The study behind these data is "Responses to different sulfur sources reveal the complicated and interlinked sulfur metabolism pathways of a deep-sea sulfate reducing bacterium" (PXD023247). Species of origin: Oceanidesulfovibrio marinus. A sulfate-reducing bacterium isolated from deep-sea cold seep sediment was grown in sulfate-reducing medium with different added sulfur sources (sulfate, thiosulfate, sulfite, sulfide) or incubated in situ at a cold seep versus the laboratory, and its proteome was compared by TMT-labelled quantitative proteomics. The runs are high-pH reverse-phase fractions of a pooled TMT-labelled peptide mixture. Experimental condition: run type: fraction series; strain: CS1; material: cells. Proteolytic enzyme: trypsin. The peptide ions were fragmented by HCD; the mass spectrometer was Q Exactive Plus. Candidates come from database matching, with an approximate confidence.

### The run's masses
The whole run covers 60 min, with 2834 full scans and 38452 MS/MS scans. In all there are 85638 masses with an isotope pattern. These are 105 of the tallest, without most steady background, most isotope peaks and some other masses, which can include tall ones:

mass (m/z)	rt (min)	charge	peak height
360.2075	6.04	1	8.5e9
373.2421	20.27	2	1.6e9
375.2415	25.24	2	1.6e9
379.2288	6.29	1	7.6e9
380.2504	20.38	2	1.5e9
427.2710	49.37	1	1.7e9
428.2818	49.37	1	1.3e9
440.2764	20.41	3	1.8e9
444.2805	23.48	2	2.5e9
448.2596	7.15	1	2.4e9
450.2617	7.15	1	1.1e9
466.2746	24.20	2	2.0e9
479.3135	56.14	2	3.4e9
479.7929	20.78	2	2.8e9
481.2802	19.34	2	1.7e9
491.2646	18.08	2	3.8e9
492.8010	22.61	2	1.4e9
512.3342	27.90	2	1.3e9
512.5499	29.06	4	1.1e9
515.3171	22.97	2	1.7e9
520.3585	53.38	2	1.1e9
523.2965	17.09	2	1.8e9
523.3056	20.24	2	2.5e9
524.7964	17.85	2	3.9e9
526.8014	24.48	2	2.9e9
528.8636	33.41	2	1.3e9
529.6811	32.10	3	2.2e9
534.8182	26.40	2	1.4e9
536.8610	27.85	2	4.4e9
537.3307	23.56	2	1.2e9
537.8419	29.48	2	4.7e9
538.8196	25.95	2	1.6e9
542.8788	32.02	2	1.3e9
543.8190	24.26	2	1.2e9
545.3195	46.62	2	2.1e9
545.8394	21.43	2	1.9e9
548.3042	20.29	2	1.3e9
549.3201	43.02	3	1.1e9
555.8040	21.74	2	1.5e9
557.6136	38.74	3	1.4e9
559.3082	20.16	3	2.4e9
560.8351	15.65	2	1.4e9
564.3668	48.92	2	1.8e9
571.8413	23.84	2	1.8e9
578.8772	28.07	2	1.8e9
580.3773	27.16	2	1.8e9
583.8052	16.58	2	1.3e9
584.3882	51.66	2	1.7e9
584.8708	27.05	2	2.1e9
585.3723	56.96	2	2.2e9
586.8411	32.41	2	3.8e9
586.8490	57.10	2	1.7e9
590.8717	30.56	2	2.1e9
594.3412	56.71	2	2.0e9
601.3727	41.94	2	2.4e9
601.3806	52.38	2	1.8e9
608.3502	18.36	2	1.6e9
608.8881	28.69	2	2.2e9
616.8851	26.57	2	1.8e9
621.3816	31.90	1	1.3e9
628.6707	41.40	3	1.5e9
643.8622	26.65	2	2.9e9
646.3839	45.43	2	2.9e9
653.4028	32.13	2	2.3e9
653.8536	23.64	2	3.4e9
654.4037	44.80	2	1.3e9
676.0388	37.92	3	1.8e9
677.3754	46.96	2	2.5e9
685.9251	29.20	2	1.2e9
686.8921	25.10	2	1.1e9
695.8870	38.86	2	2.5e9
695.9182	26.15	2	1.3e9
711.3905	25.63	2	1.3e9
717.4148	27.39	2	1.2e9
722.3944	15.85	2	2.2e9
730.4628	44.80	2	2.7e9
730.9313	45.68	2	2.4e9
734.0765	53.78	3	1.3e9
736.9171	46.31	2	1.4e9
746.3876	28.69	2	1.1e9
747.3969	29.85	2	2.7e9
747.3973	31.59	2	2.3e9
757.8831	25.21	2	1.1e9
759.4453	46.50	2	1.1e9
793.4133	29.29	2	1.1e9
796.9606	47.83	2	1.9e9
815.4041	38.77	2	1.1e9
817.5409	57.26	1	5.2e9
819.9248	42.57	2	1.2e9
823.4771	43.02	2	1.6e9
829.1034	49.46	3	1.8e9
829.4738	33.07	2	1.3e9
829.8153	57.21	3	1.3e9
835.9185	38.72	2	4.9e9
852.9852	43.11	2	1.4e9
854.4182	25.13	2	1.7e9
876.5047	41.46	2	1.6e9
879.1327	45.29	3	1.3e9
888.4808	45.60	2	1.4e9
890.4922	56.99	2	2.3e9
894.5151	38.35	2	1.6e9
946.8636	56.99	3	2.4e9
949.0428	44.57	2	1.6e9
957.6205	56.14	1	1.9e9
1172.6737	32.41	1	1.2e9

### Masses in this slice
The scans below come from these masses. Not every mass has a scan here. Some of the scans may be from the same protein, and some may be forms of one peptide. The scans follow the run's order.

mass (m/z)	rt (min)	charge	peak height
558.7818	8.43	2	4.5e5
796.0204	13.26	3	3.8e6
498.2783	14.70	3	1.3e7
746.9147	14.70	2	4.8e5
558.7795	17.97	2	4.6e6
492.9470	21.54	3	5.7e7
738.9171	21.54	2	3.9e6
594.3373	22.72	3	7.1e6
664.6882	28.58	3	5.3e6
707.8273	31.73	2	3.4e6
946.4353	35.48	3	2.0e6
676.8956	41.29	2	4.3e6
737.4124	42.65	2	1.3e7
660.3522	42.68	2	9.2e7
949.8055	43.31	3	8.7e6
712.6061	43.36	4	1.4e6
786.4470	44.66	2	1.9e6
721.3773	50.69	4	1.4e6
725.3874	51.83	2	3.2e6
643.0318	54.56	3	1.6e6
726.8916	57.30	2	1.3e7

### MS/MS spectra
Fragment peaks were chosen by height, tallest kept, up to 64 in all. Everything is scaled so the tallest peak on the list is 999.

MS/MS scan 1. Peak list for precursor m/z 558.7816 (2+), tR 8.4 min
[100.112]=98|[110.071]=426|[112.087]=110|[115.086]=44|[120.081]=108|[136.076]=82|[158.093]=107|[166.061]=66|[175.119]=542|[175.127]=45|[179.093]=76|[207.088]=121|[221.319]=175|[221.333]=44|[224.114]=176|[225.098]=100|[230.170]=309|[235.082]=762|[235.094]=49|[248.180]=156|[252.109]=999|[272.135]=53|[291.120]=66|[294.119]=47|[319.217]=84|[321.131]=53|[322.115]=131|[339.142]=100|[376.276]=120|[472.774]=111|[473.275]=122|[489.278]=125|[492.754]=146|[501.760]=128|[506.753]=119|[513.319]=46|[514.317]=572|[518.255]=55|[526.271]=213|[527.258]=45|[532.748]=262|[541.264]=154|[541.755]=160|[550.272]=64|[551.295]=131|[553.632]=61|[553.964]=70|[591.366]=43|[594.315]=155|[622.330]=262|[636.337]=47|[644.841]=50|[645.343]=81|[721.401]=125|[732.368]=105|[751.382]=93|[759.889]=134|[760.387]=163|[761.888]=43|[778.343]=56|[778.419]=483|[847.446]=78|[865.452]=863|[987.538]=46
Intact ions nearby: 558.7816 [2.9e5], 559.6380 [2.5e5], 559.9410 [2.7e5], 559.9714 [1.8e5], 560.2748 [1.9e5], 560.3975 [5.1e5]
Fragment ions: 175.119 = y1, 551.295 = y5, 622.330 = y6, 721.401 = y7, 778.419 = y8, 865.452 = y9, 501.760 = y10(2+), 252.109 = b2, 339.142 = b3, 158.093 = y1-NH3, 847.446 = y9-H2O, 492.754 = y10-H2O(2+), 235.082 = b2-NH3, 321.131 = b3-H2O, 322.115 = b3-NH3, 778.343 = b9-NH3, 224.114 = a2, 550.272 = parent-NH3(2+), 207.088 = int(HS-H2O), 225.098 = int(HS), 110.071 = Imm-H, 112.087 = Imm-R-NH3, 120.081 = Imm-F
Interpretation: NHSGVAGTAFR (firm, 99%)
Protein: Aspartokinase (DQK91_06760, A0A6P1ZIJ9)

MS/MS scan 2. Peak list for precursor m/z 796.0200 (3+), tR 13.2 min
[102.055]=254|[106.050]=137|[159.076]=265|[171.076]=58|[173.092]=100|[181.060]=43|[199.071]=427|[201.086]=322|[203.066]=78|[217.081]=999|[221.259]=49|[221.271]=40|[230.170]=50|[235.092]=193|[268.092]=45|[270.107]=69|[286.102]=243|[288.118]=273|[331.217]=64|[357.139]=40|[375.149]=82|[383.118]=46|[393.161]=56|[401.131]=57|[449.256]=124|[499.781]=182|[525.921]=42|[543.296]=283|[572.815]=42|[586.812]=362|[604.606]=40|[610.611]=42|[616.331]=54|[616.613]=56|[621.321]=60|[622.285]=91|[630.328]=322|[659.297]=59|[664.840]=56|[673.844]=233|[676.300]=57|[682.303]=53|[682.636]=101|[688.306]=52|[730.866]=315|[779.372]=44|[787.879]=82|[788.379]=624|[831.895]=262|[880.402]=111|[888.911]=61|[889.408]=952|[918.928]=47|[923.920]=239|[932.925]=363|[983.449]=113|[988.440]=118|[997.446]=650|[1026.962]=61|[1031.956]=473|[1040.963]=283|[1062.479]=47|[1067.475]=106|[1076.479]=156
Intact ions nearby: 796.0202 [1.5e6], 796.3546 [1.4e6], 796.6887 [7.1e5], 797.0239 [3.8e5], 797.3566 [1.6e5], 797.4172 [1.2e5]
Fragment ions: -
Interpretation: unidentified

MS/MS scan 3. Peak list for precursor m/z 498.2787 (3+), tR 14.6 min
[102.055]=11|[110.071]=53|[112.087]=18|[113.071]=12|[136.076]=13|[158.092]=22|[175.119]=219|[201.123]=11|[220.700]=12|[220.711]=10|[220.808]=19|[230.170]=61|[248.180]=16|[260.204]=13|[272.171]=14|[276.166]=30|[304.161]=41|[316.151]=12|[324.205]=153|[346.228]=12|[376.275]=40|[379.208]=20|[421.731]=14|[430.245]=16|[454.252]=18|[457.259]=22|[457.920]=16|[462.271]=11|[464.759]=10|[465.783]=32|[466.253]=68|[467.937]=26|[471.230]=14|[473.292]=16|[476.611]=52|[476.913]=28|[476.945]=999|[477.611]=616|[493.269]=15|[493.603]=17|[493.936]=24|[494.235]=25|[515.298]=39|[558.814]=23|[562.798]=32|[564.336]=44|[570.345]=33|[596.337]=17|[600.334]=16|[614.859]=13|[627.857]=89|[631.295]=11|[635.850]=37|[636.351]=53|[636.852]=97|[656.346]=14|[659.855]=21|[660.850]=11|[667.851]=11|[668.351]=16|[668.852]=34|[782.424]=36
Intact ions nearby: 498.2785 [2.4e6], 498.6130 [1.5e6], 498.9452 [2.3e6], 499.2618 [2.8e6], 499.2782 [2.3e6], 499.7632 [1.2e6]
Fragment ions: 175.119 = y1, 324.205 = y3(2+), 430.245 = y5(2+), 515.298 = y7(2+), 558.814 = y8(2+), 659.855 = b8(2+), 158.092 = y1-NH3, 421.731 = y5-NH3(2+), 457.259 = b3-CH4SO, 570.345 = b4-CH4SO, 782.424 = b6-CH4SO, 476.945 = parent-CH4SO(3+), 112.087 = Imm-R-NH3, 230.170 = tag ion
Interpretation: [+229.1629]-M[+15.9949]SGLPDK[+229.1629]DR (good, 90%)
Protein: FAD-binding oxidoreductase (E8L03_19270, A0ABX6NJS6)

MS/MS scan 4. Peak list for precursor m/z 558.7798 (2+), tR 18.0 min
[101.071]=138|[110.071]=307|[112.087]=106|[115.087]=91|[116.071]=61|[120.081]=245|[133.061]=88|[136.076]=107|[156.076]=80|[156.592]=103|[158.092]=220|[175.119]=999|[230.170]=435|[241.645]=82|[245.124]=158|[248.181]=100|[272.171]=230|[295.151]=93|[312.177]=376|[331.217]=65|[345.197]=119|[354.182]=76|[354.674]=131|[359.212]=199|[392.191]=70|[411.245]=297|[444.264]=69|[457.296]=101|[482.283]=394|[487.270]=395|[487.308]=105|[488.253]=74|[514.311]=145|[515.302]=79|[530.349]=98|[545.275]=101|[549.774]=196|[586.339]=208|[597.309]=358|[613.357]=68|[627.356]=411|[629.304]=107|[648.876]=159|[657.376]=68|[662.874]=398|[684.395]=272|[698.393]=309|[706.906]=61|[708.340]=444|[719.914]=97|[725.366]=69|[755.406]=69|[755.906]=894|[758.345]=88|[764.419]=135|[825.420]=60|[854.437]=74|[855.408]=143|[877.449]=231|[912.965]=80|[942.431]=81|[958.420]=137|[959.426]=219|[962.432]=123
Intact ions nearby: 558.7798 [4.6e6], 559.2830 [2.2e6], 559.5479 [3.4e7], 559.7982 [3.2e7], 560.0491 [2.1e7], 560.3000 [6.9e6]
Fragment ions: 175.119 = y1, 629.304 = y5, 758.345 = y6, 359.212 = b1, 488.253 = b2, 545.275 = b3, 708.340 = b4, 855.408 = b5, 942.431 = b6, 158.092 = y1-NH3, 245.124 = y2-NH3, 392.191 = y3-NH3, 331.217 = a1, 549.774 = parent-H2O(2+), 112.087 = Imm-R-NH3, 120.081 = Imm-F, 136.076 = Imm-Y, 230.170 = tag ion
Interpretation: [+229.1629]-EEGYFSR (firm, 99%)
Protein: Glycine/betaine/sarcosine/D-proline family reductase selenoprotein B (E8L03_00865, A0ABX6NDA7)
Likely co-fragmented peptide: [+229.1629]-EQVATIRPEAADQDAVHR, charge 4, m/z 559.55; its peaks: 312.177 = y2, 411.245 = y3, 482.283 = y4, 487.270 = b2, 586.339 = b3, 597.309 = y5, 657.376 = b4, 725.366 = y6

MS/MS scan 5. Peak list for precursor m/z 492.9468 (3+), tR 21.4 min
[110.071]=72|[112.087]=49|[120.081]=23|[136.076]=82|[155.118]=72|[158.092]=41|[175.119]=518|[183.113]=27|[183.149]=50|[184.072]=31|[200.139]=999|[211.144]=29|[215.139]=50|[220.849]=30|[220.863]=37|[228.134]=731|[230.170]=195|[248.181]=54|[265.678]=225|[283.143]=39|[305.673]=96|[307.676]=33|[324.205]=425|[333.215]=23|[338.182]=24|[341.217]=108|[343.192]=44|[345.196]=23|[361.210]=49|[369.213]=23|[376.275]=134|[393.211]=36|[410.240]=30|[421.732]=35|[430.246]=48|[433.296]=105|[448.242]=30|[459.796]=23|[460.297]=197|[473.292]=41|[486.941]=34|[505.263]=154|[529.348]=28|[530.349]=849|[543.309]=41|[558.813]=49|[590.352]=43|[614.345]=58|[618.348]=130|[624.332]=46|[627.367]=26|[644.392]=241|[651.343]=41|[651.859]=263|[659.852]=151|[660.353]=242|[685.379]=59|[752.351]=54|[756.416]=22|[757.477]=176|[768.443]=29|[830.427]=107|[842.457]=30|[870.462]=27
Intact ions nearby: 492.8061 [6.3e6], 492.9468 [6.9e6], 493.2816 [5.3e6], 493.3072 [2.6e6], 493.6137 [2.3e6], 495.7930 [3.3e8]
Against scan 3, this peptide measures about 16.00 Da lighter. The peaks in common include scan 3's y1, y3(2+), y5(2+) and y8(2+). Shifted by that mass, divided by the ion's charge: that scan's b8(2+) to 651.859.
Fragment ions: 175.119 = y1, 324.205 = y3(2+), 430.246 = y5(2+), 558.813 = y8(2+), 361.210 = b1, 448.242 = b2, 505.263 = b3, 618.348 = b4, 830.427 = b6, 651.859 = b8(2+), 158.092 = y1-NH3, 842.457 = y5-NH3, 421.732 = y5-NH3(2+), 333.215 = a1, 590.352 = a4, 486.941 = parent-H2O(3+), 112.087 = Imm-R-NH3, 230.170 = tag ion
Interpretation: [+229.1629]-MSGLPDK[+229.1629]DR (firm, 99%)
Protein: FAD-binding oxidoreductase (E8L03_19270, A0ABX6NJS6)

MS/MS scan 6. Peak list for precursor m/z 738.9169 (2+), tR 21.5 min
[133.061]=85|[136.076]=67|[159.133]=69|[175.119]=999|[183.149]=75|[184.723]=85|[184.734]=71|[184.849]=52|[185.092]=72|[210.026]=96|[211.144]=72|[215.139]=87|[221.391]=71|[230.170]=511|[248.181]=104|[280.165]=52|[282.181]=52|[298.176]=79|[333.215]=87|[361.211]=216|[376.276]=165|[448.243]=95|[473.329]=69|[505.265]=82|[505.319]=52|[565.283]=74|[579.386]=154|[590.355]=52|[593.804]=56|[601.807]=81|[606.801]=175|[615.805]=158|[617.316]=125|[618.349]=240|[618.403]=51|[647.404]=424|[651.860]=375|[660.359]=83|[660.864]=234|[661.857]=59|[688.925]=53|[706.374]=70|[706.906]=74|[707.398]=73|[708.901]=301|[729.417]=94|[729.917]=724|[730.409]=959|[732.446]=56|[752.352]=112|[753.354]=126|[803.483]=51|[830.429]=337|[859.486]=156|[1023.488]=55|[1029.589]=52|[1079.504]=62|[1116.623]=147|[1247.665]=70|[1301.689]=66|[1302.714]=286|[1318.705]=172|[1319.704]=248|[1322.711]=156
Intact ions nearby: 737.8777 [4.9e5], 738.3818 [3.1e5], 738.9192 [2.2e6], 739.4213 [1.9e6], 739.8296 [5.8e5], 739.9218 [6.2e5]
Same neutral mass as scan 5, in a different charge state and at about the same time. Recurring here: scan 5's b1, b2, b3, b4, b6, b8(2+) and y1.
Fragment ions: 175.119 = y1, 647.404 = y3, 859.486 = y5, 1029.589 = y7, 1116.623 = y8, 361.211 = b1, 448.243 = b2, 505.265 = b3, 618.349 = b4, 830.429 = b6, 1302.714 = b8, 651.860 = b8(2+), 333.215 = a1, 590.355 = a4, 729.917 = parent-H2O(2+), 730.409 = parent-NH3(2+), 183.149 = int(LP-CO), 211.144 = int(LP), 230.170 = tag ion
Interpretation: [+229.1629]-MSGLPDK[+229.1629]DR (firm, 99%)
Protein: FAD-binding oxidoreductase (E8L03_19270, A0ABX6NJS6)

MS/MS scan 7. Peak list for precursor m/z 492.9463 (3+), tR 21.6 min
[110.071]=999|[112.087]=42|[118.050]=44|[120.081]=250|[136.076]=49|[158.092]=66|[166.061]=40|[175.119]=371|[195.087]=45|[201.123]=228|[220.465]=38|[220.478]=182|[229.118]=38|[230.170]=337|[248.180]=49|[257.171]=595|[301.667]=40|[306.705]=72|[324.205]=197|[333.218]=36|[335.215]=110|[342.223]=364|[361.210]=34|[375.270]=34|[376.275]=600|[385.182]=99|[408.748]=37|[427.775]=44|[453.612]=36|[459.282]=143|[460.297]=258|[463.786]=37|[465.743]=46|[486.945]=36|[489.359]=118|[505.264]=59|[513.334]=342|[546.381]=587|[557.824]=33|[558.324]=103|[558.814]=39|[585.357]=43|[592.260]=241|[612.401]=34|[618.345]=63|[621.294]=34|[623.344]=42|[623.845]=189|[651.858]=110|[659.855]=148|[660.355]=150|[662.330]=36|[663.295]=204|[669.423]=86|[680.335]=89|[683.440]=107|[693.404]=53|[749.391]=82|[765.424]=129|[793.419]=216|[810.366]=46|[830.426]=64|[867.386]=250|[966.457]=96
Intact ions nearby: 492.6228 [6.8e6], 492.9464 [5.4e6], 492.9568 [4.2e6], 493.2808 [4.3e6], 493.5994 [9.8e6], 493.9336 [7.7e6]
Same precursor as scan 5 and at about the same time. Shared peaks include scan 5's b1, b3, b4, b6, b8(2+), y1, y3(2+) and y8(2+).
Fragment ions: 175.119 = y1, 324.205 = y3(2+), 558.814 = y8(2+), 361.210 = b1, 505.264 = b3, 618.345 = b4, 830.426 = b6, 651.858 = b8(2+), 158.092 = y1-NH3, 333.218 = a1, 486.945 = parent-H2O(3+), 112.087 = Imm-R-NH3, 230.170 = tag ion
Interpretation: [+229.1629]-MSGLPDK[+229.1629]DR (good, 90%)
Protein: FAD-binding oxidoreductase (E8L03_19270, A0ABX6NJS6)

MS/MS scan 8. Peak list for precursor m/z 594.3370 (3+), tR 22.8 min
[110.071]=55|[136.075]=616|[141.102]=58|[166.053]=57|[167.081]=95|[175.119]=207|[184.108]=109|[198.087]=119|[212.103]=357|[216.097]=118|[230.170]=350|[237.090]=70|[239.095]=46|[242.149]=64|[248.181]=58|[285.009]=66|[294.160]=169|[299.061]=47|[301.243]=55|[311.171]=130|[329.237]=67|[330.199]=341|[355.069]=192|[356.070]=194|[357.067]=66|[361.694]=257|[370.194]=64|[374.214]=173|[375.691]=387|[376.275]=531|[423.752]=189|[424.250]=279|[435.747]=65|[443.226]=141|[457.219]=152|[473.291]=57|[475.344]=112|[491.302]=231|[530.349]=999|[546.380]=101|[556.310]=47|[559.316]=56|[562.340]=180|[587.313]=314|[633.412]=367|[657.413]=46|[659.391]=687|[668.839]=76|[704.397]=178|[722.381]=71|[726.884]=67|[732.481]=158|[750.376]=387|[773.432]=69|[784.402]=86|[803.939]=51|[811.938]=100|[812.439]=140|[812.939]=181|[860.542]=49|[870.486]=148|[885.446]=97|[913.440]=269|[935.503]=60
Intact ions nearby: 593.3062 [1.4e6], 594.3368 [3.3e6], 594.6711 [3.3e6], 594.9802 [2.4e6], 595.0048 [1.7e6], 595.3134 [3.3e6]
Fragment ions: 175.119 = y1, 374.214 = y3, 423.752 = y5(2+), 726.884 = y11(2+), 329.237 = b1, 473.291 = b3, 657.413 = b5, 935.503 = b7, 704.397 = b9(2+), 803.939 = b11(2+), 301.243 = a1, 136.075 = Imm-Y, 230.170 = tag ion
Interpretation: [+229.1629]-VSGIAYDK[+229.1629]DQAR (firm, 99%)
Protein: Aspartokinase (DQK91_06760, A0A6P1ZIJ9)
Likely co-fragmented peptide: [+229.1629]-GHYYYPNPADK[+229.1629], charge 3, m/z 594.98; its peaks: 376.275 = y1, 424.250 = b2, 491.302 = y2, 562.340 = y3, 587.313 = b3, 659.391 = y4, 750.376 = b4, 773.432 = y5, 870.486 = y6, 913.440 = b5

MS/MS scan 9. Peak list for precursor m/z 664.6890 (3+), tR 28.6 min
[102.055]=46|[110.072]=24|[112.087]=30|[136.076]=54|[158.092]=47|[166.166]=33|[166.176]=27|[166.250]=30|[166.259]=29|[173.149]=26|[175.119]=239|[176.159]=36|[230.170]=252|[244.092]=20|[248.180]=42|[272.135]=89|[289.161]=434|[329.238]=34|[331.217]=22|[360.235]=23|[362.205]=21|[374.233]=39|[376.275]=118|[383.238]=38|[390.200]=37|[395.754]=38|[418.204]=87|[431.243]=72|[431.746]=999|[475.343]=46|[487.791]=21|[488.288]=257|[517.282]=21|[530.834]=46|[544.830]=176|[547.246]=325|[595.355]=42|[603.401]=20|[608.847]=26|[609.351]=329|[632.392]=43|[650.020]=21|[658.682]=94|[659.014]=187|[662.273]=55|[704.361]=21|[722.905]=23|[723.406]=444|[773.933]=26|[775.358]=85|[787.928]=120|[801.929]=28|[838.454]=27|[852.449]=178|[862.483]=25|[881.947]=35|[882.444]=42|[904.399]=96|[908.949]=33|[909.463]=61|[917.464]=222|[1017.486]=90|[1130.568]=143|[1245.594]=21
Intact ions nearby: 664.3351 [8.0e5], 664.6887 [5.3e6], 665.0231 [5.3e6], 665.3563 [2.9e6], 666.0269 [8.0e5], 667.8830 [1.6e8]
Fragment ions: 175.119 = y1, 289.161 = y2, 418.204 = y3, 547.246 = y4, 662.273 = y5, 775.358 = y6, 904.399 = y7, 1017.486 = y8, 1130.568 = y9, 1245.594 = y10, 801.929 = y11(2+), 390.200 = b1, 374.233 = b2(2+), 862.483 = b3, 431.746 = b3(2+), 488.288 = b4(2+), 544.830 = b5(2+), 609.351 = b6(2+), 723.406 = b8(2+), 787.928 = b9(2+), 852.449 = b10(2+), 909.463 = b11(2+), 158.092 = y1-NH3, 272.135 = y2-NH3, 362.205 = a1, 658.682 = parent-H2O(3+), 659.014 = parent-NH3(3+), 244.092 = int(EN), 102.055 = Imm-E, 112.087 = Imm-R-NH3, 230.170 = tag ion
Interpretation: [+229.1629]-C[+57.0215]K[+229.1629]DIIEIDEENR (firm, 99%)
Protein: FAD-binding oxidoreductase (E8L03_19270, A0ABX6NJS6)

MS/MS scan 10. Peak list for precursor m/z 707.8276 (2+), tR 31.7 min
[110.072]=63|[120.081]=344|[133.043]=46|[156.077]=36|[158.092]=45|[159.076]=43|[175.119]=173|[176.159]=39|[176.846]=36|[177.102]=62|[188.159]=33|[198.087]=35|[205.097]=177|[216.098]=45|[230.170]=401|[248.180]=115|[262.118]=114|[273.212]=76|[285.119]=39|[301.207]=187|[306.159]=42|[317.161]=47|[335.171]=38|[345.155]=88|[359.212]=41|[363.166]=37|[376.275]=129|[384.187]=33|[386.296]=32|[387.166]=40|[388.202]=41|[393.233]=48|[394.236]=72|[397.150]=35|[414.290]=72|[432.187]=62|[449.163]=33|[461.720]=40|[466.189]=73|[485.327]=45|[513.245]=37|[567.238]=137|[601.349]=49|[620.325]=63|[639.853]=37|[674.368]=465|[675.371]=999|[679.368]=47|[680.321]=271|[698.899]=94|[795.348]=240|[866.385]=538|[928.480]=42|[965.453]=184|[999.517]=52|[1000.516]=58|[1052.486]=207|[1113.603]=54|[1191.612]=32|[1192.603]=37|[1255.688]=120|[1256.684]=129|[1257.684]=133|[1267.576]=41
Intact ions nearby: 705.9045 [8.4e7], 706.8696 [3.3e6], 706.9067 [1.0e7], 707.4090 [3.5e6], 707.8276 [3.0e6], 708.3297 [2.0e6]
Fragment ions: 175.119 = y1, 306.159 = y2, 466.189 = y3, 567.238 = y4, 680.321 = y5, 795.348 = y6, 866.385 = y7, 965.453 = y8, 1052.486 = y9, 1267.576 = y12, 205.097 = b2, 262.118 = b3, 363.166 = b4, 158.092 = y1-NH3, 449.163 = y3-NH3, 345.155 = b4-H2O, 432.187 = b5-H2O, 177.102 = a2, 335.171 = a4, 198.087 = int(GGT-H2O), 216.098 = int(GGT), 120.081 = Imm-F, 133.043 = Imm-C(cam)
Interpretation: FGGTSVADLTC[+57.0215]MR (firm, 99%)
Protein: Aspartokinase (DQK91_06760, A0A6P1ZIJ9)

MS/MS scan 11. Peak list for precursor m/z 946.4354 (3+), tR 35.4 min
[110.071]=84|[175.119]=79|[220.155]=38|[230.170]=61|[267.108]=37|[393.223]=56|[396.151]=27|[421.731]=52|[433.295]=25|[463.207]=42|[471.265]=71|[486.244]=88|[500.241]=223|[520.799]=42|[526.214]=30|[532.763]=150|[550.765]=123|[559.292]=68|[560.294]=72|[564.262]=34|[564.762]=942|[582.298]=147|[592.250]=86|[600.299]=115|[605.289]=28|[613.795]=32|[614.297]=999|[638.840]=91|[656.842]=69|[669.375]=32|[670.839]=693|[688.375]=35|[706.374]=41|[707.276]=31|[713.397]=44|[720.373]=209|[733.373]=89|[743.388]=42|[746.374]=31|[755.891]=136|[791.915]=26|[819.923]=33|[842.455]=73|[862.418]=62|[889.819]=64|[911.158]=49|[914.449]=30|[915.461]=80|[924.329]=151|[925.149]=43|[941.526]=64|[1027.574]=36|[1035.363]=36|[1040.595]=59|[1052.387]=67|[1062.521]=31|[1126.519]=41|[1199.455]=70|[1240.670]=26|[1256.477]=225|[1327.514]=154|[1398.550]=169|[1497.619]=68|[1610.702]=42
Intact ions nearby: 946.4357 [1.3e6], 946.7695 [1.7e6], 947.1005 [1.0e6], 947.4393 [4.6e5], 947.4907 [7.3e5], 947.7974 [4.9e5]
Fragment ions: 175.119 = y1, 463.207 = y3, 592.250 = y4, 707.276 = y5, 924.329 = y7, 1052.387 = y8, 1199.455 = y9, 1256.477 = y10, 1327.514 = y11, 1398.550 = y12, 1497.619 = y13, 1610.702 = y14, 733.373 = b4, 862.418 = b5, 500.241 = b6(2+), 564.762 = b7(2+), 614.297 = b8(2+), 670.839 = b9(2+), 720.373 = b10(2+), 755.891 = b11(2+), 819.923 = b13(2+), 1035.363 = y8-NH3, 669.375 = b4-CH4SO, 605.289 = b8-H2O(2+), 267.108 = int(EH), 396.151 = int(EHE), 110.071 = Imm-H, 230.170 = tag ion
Interpretation: [+229.1629]-QM[+15.9949]LDEHEVLVAAGFQGC[+57.0215]DEC[+57.0215]QR (firm, 99%)
Protein: Aspartokinase (DQK91_06760, A0A6P1ZIJ9)

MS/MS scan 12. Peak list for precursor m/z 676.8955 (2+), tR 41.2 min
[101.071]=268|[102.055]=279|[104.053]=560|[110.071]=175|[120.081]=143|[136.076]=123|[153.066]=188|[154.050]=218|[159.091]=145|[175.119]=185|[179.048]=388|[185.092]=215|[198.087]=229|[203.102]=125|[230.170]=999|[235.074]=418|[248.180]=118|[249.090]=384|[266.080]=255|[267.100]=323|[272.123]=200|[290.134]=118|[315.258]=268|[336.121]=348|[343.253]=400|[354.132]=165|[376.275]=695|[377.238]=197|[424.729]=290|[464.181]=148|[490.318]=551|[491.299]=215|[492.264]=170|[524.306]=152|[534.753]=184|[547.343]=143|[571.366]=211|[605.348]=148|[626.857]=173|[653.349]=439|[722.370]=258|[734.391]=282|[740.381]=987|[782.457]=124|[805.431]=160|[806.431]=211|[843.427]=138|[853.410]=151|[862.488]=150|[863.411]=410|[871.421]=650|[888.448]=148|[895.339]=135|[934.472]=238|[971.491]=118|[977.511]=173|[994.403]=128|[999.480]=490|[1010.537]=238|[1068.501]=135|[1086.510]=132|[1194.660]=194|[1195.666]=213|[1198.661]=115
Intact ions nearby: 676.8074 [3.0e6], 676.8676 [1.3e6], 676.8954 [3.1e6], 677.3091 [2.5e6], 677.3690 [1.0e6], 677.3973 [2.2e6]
Fragment ions: 376.275 = y1, 491.299 = y2, 806.431 = y5, 1010.537 = y7, 343.253 = b1, 547.343 = b3, 862.488 = b6, 977.511 = b7, 315.258 = a1, 120.081 = Imm-F, 230.170 = tag ion
Interpretation: [+229.1629]-IGFLSDDK[+229.1629] (firm, 98%)
Protein: FAD-binding oxidoreductase (E8L03_19270, A0ABX6NJS6)
Likely co-fragmented peptide: [+229.1629]-FFESMQSM[+15.9949]T, charge 2, m/z 676.81; its peaks: 267.100 = y2, 354.132 = y3, 524.306 = b2, 653.349 = b3, 740.381 = b4, 871.421 = b5, 999.480 = b6, 1086.510 = b7

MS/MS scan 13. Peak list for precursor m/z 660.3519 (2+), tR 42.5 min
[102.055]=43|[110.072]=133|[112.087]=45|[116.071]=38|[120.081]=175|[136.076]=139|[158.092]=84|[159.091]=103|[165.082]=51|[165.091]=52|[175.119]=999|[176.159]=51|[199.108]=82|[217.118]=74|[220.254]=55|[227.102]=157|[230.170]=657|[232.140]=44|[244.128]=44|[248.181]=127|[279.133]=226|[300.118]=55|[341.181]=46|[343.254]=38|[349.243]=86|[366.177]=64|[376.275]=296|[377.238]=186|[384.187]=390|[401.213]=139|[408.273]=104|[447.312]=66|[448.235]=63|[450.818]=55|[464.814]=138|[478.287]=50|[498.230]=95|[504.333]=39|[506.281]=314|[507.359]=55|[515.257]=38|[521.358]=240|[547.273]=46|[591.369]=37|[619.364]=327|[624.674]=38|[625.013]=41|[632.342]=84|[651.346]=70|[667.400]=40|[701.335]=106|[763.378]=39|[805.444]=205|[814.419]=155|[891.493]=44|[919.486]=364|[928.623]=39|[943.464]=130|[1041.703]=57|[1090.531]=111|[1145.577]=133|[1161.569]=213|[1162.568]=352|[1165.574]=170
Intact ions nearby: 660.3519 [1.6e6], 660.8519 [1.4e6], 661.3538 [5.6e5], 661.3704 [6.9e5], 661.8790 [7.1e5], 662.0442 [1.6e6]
Fragment ions: 175.119 = y1, 401.213 = y3, 515.257 = y4, 701.335 = y5, 814.419 = y6, 943.464 = y7, 377.238 = b1, 506.281 = b2, 619.364 = b3, 805.444 = b4, 919.486 = b5, 1145.577 = b7, 158.092 = y1-NH3, 384.187 = y3-NH3, 498.230 = y4-NH3, 349.243 = a1, 478.287 = a2, 591.369 = a3, 891.493 = a5, 651.346 = parent-H2O(2+), 199.108 = int(PE-CO), 227.102 = int(PE), 102.055 = Imm-E, 112.087 = Imm-R-NH3, 120.081 = Imm-F, 159.091 = Imm-W, 230.170 = tag ion
Interpretation: [+229.1629]-FEIWNPER (firm, 99%)
Protein: Transcriptional regulator MraZ (mraZ, A0A6P1ZMY5)

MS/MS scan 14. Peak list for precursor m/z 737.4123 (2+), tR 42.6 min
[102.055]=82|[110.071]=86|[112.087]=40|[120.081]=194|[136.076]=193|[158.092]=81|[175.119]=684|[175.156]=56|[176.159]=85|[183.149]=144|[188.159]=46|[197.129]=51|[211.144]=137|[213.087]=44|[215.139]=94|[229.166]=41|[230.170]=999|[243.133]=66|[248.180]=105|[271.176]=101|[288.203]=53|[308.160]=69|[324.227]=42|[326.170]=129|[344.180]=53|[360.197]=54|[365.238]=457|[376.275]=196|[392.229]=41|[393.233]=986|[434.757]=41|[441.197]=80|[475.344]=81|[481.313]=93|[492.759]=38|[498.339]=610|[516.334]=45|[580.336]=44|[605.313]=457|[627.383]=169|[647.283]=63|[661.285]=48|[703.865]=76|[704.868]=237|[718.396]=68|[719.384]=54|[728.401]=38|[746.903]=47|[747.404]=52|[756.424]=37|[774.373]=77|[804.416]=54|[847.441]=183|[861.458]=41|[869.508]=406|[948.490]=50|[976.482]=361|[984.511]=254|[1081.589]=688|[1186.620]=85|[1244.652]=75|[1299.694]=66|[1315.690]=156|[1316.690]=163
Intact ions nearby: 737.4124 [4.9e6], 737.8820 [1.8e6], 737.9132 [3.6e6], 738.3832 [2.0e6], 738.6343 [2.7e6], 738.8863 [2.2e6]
Fragment ions: 175.119 = y1, 288.203 = y2, 498.339 = y4, 627.383 = y5, 756.424 = y6, 869.508 = y7, 1081.589 = y9, 393.233 = b1, 605.313 = b3, 718.396 = b4, 847.441 = b5, 976.482 = b6, 1186.620 = b8, 1299.694 = b9, 158.092 = y1-NH3, 271.176 = y2-NH3, 481.313 = y4-NH3, 365.238 = a1, 948.490 = a6, 728.401 = parent-H2O(2+), 183.149 = int(PL-CO), 211.144 = int(PL), 213.087 = int(PD), 215.139 = int(LE-CO), 243.133 = int(LE), 324.227 = int(PLL), 326.170 = int(PDL), 102.055 = Imm-E, 112.087 = Imm-R-NH3, 136.076 = Imm-Y, 230.170 = tag ion
Interpretation: [+229.1629]-YPDLEEPLLR (firm, 99%)
Protein: FAD-binding oxidoreductase (E8L03_19270, A0ABX6NJS6)

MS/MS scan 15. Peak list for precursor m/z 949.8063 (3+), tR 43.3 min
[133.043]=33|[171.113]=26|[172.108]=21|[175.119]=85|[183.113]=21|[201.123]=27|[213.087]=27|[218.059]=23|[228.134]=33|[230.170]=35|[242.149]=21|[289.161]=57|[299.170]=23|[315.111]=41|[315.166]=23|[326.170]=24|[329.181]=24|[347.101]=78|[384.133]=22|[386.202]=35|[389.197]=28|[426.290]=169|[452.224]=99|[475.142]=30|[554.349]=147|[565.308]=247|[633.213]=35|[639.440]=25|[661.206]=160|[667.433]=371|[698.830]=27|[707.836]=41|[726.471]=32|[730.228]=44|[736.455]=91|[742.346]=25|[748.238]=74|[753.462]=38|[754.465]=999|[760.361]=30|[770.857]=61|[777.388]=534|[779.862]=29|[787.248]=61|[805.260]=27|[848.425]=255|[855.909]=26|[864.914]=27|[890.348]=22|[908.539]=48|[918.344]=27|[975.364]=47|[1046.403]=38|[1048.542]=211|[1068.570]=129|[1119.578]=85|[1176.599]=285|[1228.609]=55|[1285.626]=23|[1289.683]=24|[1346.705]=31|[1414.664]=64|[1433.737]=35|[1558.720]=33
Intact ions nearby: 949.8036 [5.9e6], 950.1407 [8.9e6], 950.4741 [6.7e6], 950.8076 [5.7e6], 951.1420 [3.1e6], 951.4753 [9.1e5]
Fragment ions: 175.119 = y1, 289.161 = y2, 452.224 = y3, 565.308 = y4, 777.388 = y6, 389.197 = y6(2+), 848.425 = y7, 1048.542 = y9, 1119.578 = y10, 1176.599 = y11, 1289.683 = y12, 1346.705 = y13, 1433.737 = y14, 426.290 = b2, 554.349 = b3, 667.433 = b4, 754.465 = b5, 908.539 = b7, 1068.570 = b8, 1228.609 = b9, 1285.626 = b10, 1414.664 = b11, 1558.720 = b13, 760.361 = y6-NH3, 736.455 = b5-H2O, 639.440 = a4, 726.471 = a5, 171.113 = int(GL), 183.113 = int(LS-H2O), 201.123 = int(LS), 213.087 = int(PD), 218.059 = int(GC[+57.0215]), 228.134 = int(VQ), 242.149 = int(QL), 299.170 = int(GLGA), 315.111 = int(PGC[+57.0215]), 315.166 = int(SGLG), 326.170 = int(PDI), 329.181 = int(QLS), 347.101 = int(C[+57.0215]GE), 475.142 = int(PGC[+57.0215]C[+57.0215]), 661.206 = int(PGC[+57.0215]C[+57.0215]GE), 133.043 = Imm-C(cam), 230.170 = tag ion
Interpretation: [+229.1629]-PVQLSPGC[+57.0215]C[+57.0215]GESGLGAVTAPDIYNR (firm, 99%)
Protein: FAD-binding oxidoreductase (E8L03_19270, A0ABX6NJS6)

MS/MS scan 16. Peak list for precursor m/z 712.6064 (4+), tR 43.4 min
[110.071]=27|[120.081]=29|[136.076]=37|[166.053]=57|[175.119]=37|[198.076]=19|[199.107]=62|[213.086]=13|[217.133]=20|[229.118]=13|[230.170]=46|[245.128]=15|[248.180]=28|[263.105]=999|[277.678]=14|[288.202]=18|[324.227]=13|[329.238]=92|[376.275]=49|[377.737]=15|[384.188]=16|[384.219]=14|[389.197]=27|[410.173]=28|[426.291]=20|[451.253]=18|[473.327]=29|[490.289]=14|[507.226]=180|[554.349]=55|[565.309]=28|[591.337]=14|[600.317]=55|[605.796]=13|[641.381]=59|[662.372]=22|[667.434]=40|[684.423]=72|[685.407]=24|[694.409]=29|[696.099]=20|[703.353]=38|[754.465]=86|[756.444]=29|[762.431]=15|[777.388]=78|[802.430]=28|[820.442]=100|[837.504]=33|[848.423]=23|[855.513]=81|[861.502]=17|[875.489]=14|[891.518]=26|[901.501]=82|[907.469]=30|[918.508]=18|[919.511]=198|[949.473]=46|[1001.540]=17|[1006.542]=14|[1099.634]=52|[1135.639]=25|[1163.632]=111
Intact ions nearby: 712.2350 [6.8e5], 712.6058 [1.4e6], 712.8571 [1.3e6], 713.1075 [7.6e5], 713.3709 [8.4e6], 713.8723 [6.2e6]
The same neutral mass as scan 15, at another charge and at about the same time. The peaks in common include that scan's b3, b4, b5, y1, y4, y6, y6(2+) and y7.
Fragment ions: 175.119 = y1, 565.309 = y4, 777.388 = y6, 389.197 = y6(2+), 848.423 = y7, 949.473 = y8, 426.291 = b2, 554.349 = b3, 667.434 = b4, 754.465 = b5, 891.518 = b7-NH3, 136.076 = Imm-Y, 230.170 = tag ion
Interpretation: [+229.1629]-PVQLSPGC[+57.0215]C[+57.0215]GESGLGAVTAPDIYNR (good, 90%)
Protein: FAD-binding oxidoreductase (E8L03_19270, A0ABX6NJS6)

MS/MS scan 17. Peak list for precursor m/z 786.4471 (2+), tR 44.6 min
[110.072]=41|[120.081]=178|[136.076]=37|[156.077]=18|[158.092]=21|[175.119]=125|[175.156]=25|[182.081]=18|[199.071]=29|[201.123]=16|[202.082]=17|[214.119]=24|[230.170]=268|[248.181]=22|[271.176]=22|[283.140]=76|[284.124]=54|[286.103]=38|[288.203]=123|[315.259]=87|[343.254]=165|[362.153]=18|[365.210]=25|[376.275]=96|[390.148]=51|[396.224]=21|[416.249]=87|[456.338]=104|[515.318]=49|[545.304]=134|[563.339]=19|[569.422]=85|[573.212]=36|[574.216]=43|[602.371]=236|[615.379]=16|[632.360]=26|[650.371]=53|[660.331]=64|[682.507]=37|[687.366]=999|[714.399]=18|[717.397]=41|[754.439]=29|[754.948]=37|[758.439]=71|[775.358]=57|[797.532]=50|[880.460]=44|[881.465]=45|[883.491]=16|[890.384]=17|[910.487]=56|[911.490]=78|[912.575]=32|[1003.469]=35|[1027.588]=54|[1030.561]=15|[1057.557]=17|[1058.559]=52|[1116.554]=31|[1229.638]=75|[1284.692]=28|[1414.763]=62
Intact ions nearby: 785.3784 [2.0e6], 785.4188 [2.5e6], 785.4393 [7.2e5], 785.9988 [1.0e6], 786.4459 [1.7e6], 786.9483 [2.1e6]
Fragment ions: 175.119 = y1, 288.203 = y2, 545.304 = y4, 660.331 = y5, 775.358 = y6, 890.384 = y7, 1003.469 = y8, 1116.554 = y9, 1229.638 = y10, 343.254 = b1, 456.338 = b2, 569.422 = b3, 682.507 = b4, 797.532 = b5, 1027.588 = b7, 1284.692 = b9, 158.092 = y1-NH3, 271.176 = y2-NH3, 315.259 = a1, 230.170 = tag ion
Interpretation: [+229.1629]-ILIIDDDQEIR (firm, 99%)
Protein: Response regulator (DQK91_07420, A0A6P1ZIW8)

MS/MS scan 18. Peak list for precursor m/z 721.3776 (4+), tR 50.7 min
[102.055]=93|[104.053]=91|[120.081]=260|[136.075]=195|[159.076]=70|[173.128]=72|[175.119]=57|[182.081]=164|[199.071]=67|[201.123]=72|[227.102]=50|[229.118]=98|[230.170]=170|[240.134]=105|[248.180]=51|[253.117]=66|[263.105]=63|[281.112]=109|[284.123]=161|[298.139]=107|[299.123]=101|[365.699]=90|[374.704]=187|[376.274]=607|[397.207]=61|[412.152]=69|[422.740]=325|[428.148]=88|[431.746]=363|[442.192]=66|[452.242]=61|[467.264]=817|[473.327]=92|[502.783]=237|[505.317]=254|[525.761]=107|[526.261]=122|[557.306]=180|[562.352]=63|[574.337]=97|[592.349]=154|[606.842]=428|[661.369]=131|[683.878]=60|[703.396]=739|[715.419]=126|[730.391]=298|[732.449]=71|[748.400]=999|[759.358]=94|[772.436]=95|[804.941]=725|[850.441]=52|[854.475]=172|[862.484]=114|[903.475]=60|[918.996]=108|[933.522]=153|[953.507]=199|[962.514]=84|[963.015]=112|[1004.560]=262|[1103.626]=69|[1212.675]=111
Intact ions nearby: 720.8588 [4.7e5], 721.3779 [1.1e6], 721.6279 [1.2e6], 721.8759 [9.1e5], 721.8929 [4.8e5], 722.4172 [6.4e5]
Fragment ions: -
Interpretation: no reliable match

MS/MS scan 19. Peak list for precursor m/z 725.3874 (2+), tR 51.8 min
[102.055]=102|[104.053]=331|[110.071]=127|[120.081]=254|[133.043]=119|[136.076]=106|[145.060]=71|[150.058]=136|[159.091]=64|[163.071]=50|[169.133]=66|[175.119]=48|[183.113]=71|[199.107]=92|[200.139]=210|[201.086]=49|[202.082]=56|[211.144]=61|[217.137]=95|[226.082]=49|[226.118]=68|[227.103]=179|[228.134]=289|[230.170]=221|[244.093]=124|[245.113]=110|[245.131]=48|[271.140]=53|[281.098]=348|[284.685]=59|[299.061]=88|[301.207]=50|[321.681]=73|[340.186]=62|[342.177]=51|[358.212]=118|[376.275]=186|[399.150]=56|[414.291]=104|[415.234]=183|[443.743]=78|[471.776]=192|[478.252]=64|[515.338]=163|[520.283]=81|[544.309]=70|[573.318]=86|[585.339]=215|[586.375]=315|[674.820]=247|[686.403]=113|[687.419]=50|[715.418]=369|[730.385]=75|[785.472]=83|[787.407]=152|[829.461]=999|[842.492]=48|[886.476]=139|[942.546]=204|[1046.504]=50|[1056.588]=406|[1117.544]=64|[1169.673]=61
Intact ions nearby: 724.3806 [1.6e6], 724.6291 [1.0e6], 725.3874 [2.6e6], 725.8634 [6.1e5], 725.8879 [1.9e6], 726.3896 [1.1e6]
Fragment ions: 150.058 = y1, 281.098 = y2, 301.207 = b1, 414.291 = b2, 515.338 = b3, 586.375 = b4, 715.418 = b5, 829.461 = b6, 942.546 = b7, 1056.588 = b8, 1169.673 = b9, 687.419 = a5, 342.177 = int(NIN), 102.055 = Imm-E, 104.053 = Imm-M, 230.170 = tag ion
Interpretation: [+229.1629]-ALTAENINIMM (firm, 99%)
Protein: Aspartokinase (DQK91_06760, A0A6P1ZIJ9)

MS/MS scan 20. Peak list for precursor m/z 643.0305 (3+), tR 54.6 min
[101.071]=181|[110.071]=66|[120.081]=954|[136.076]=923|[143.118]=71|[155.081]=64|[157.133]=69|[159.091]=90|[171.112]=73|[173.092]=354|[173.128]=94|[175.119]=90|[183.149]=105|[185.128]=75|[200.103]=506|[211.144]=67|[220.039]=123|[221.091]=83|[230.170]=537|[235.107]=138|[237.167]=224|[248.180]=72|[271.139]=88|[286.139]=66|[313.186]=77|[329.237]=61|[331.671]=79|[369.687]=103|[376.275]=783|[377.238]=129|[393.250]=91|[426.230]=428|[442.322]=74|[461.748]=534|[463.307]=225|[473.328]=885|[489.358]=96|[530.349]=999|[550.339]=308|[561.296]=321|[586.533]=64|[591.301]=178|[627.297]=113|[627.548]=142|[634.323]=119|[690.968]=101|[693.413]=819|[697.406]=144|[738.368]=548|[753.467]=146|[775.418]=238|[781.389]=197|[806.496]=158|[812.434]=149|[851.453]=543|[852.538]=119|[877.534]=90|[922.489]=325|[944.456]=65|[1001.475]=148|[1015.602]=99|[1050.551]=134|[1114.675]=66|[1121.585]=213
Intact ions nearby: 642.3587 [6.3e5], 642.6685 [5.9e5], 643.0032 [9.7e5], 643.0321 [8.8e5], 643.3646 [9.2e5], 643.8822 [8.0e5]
Fragment ions: 376.275 = y1, 473.328 = y2, 237.167 = y2(2+), 530.349 = y3, 693.413 = y4, 806.496 = y5, 877.534 = y6, 591.301 = b3, 738.368 = b4, 851.453 = b5, 922.489 = b6, 1050.551 = b7, 1121.585 = b8, 155.081 = int(GP), 157.133 = int(LA-CO), 185.128 = int(LA), 200.103 = int(AQ), 221.091 = int(YG), 271.139 = int(AQA), 313.186 = int(LAQ), 101.071 = Imm-Q, 120.081 = Imm-F, 136.076 = Imm-Y, 230.170 = tag ion
Interpretation: [+229.1629]-TMEFLAQAIYGPK[+229.1629] (firm, 99%)
Protein: FAD-binding oxidoreductase (E8L03_19270, A0ABX6NJS6)

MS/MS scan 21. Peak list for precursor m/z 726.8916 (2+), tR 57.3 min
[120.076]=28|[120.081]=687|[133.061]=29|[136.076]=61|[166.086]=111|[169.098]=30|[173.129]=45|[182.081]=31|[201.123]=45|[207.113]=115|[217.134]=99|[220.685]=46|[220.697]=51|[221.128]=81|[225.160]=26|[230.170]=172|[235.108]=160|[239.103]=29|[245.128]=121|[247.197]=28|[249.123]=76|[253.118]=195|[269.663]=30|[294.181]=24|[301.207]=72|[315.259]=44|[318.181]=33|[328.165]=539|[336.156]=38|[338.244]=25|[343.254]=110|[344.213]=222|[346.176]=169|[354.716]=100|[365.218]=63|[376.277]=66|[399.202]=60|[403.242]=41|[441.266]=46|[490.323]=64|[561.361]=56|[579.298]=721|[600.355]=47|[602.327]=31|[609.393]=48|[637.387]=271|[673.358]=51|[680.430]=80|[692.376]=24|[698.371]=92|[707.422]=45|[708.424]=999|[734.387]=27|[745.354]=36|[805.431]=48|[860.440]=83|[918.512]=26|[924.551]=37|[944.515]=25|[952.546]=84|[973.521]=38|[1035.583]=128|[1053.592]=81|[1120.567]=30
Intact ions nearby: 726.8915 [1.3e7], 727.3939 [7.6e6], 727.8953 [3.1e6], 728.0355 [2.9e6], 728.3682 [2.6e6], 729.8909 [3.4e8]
Fragment ions: 166.086 = y1, 253.118 = y2, 745.354 = y6, 344.213 = b1, 441.266 = b2, 637.387 = b4, 708.424 = b5, 952.546 = b7, 1053.592 = b8, 235.108 = y2-H2O, 1035.583 = b8-H2O, 609.393 = a4, 680.430 = a5, 924.551 = a7, 169.098 = int(AP), 217.134 = int(PF-CO), 221.128 = int(FT-CO), 245.128 = int(PF), 249.123 = int(FT), 294.181 = int(PPV), 328.165 = int(PFT-H2O), 336.156 = int(TFS), 346.176 = int(PFT), 365.218 = int(PPVA), 120.081 = Imm-F, 230.170 = tag ion
Interpretation: [+229.1629]-NPPVAPFTFSF (firm, 99%)
Protein: FAD-binding oxidoreductase (E8L03_19270, A0ABX6NJS6)

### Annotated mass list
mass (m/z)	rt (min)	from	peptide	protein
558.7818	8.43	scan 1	NHSGVAGTAFR	Aspartokinase (A0A6P1ZIJ9)
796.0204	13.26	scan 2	unknown	-
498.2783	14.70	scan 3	[+229.1629]-M[+15.9949]SGLPDK[+229.1629]DR	FAD-binding oxidoreductase (A0ABX6NJS6)
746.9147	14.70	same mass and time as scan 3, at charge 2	[+229.1629]-M[+15.9949]SGLPDK[+229.1629]DR	FAD-binding oxidoreductase (A0ABX6NJS6)
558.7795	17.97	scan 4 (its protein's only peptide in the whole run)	[+229.1629]-EEGYFSR	Glycine/betaine/sarcosine/D-proline family reductase selenoprotein B (A0ABX6NDA7) (rests on one peptide)
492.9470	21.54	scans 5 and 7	[+229.1629]-MSGLPDK[+229.1629]DR	FAD-binding oxidoreductase (A0ABX6NJS6)
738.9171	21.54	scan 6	[+229.1629]-MSGLPDK[+229.1629]DR	FAD-binding oxidoreductase (A0ABX6NJS6)
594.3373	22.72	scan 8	[+229.1629]-VSGIAYDK[+229.1629]DQAR	Aspartokinase (A0A6P1ZIJ9)
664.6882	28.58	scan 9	[+229.1629]-C[+57.0215]K[+229.1629]DIIEIDEENR	FAD-binding oxidoreductase (A0ABX6NJS6)
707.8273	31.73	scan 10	FGGTSVADLTC[+57.0215]MR	Aspartokinase (A0A6P1ZIJ9)
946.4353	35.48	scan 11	[+229.1629]-QM[+15.9949]LDEHEVLVAAGFQGC[+57.0215]DEC[+57.0215]QR	Aspartokinase (A0A6P1ZIJ9)
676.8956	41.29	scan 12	[+229.1629]-IGFLSDDK[+229.1629]	FAD-binding oxidoreductase (A0ABX6NJS6)
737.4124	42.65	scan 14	[+229.1629]-YPDLEEPLLR	FAD-binding oxidoreductase (A0ABX6NJS6)
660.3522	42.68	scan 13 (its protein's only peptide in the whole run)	[+229.1629]-FEIWNPER	mraZ (rests on one peptide)
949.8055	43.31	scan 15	[+229.1629]-PVQLSPGC[+57.0215]C[+57.0215]GESGLGAVTAPDIYNR	FAD-binding oxidoreductase (A0ABX6NJS6)
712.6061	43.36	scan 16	[+229.1629]-PVQLSPGC[+57.0215]C[+57.0215]GESGLGAVTAPDIYNR	FAD-binding oxidoreductase (A0ABX6NJS6)
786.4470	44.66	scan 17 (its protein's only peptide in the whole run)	[+229.1629]-ILIIDDDQEIR	Response regulator (A0A6P1ZIW8) (rests on one peptide)
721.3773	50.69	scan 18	unknown	-
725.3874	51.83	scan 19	[+229.1629]-ALTAENINIMM	Aspartokinase (A0A6P1ZIJ9)
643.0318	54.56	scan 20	[+229.1629]-TMEFLAQAIYGPK[+229.1629]	FAD-binding oxidoreductase (A0ABX6NJS6)
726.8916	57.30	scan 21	[+229.1629]-NPPVAPFTFSF	FAD-binding oxidoreductase (A0ABX6NJS6)

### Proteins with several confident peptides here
- Scans 1, 8, 10, 11 and 19: 5 peptides of Aspartokinase (DQK91_06760, A0A6P1ZIJ9). These scans cover residues 8-20, 123-144, 252-263 and 351-372 of its 409 residues.
- Scans 3, 5, 6, 7, 9, 12, 14, 15, 16, 20 and 21: 7 peptides of FAD-binding oxidoreductase (E8L03_19270, A0ABX6NJS6). These scans cover residues 192-203, 579-588, 657-664, 690-700, 709-717, 1095-1119 and 1168-1180 of its 1214 residues.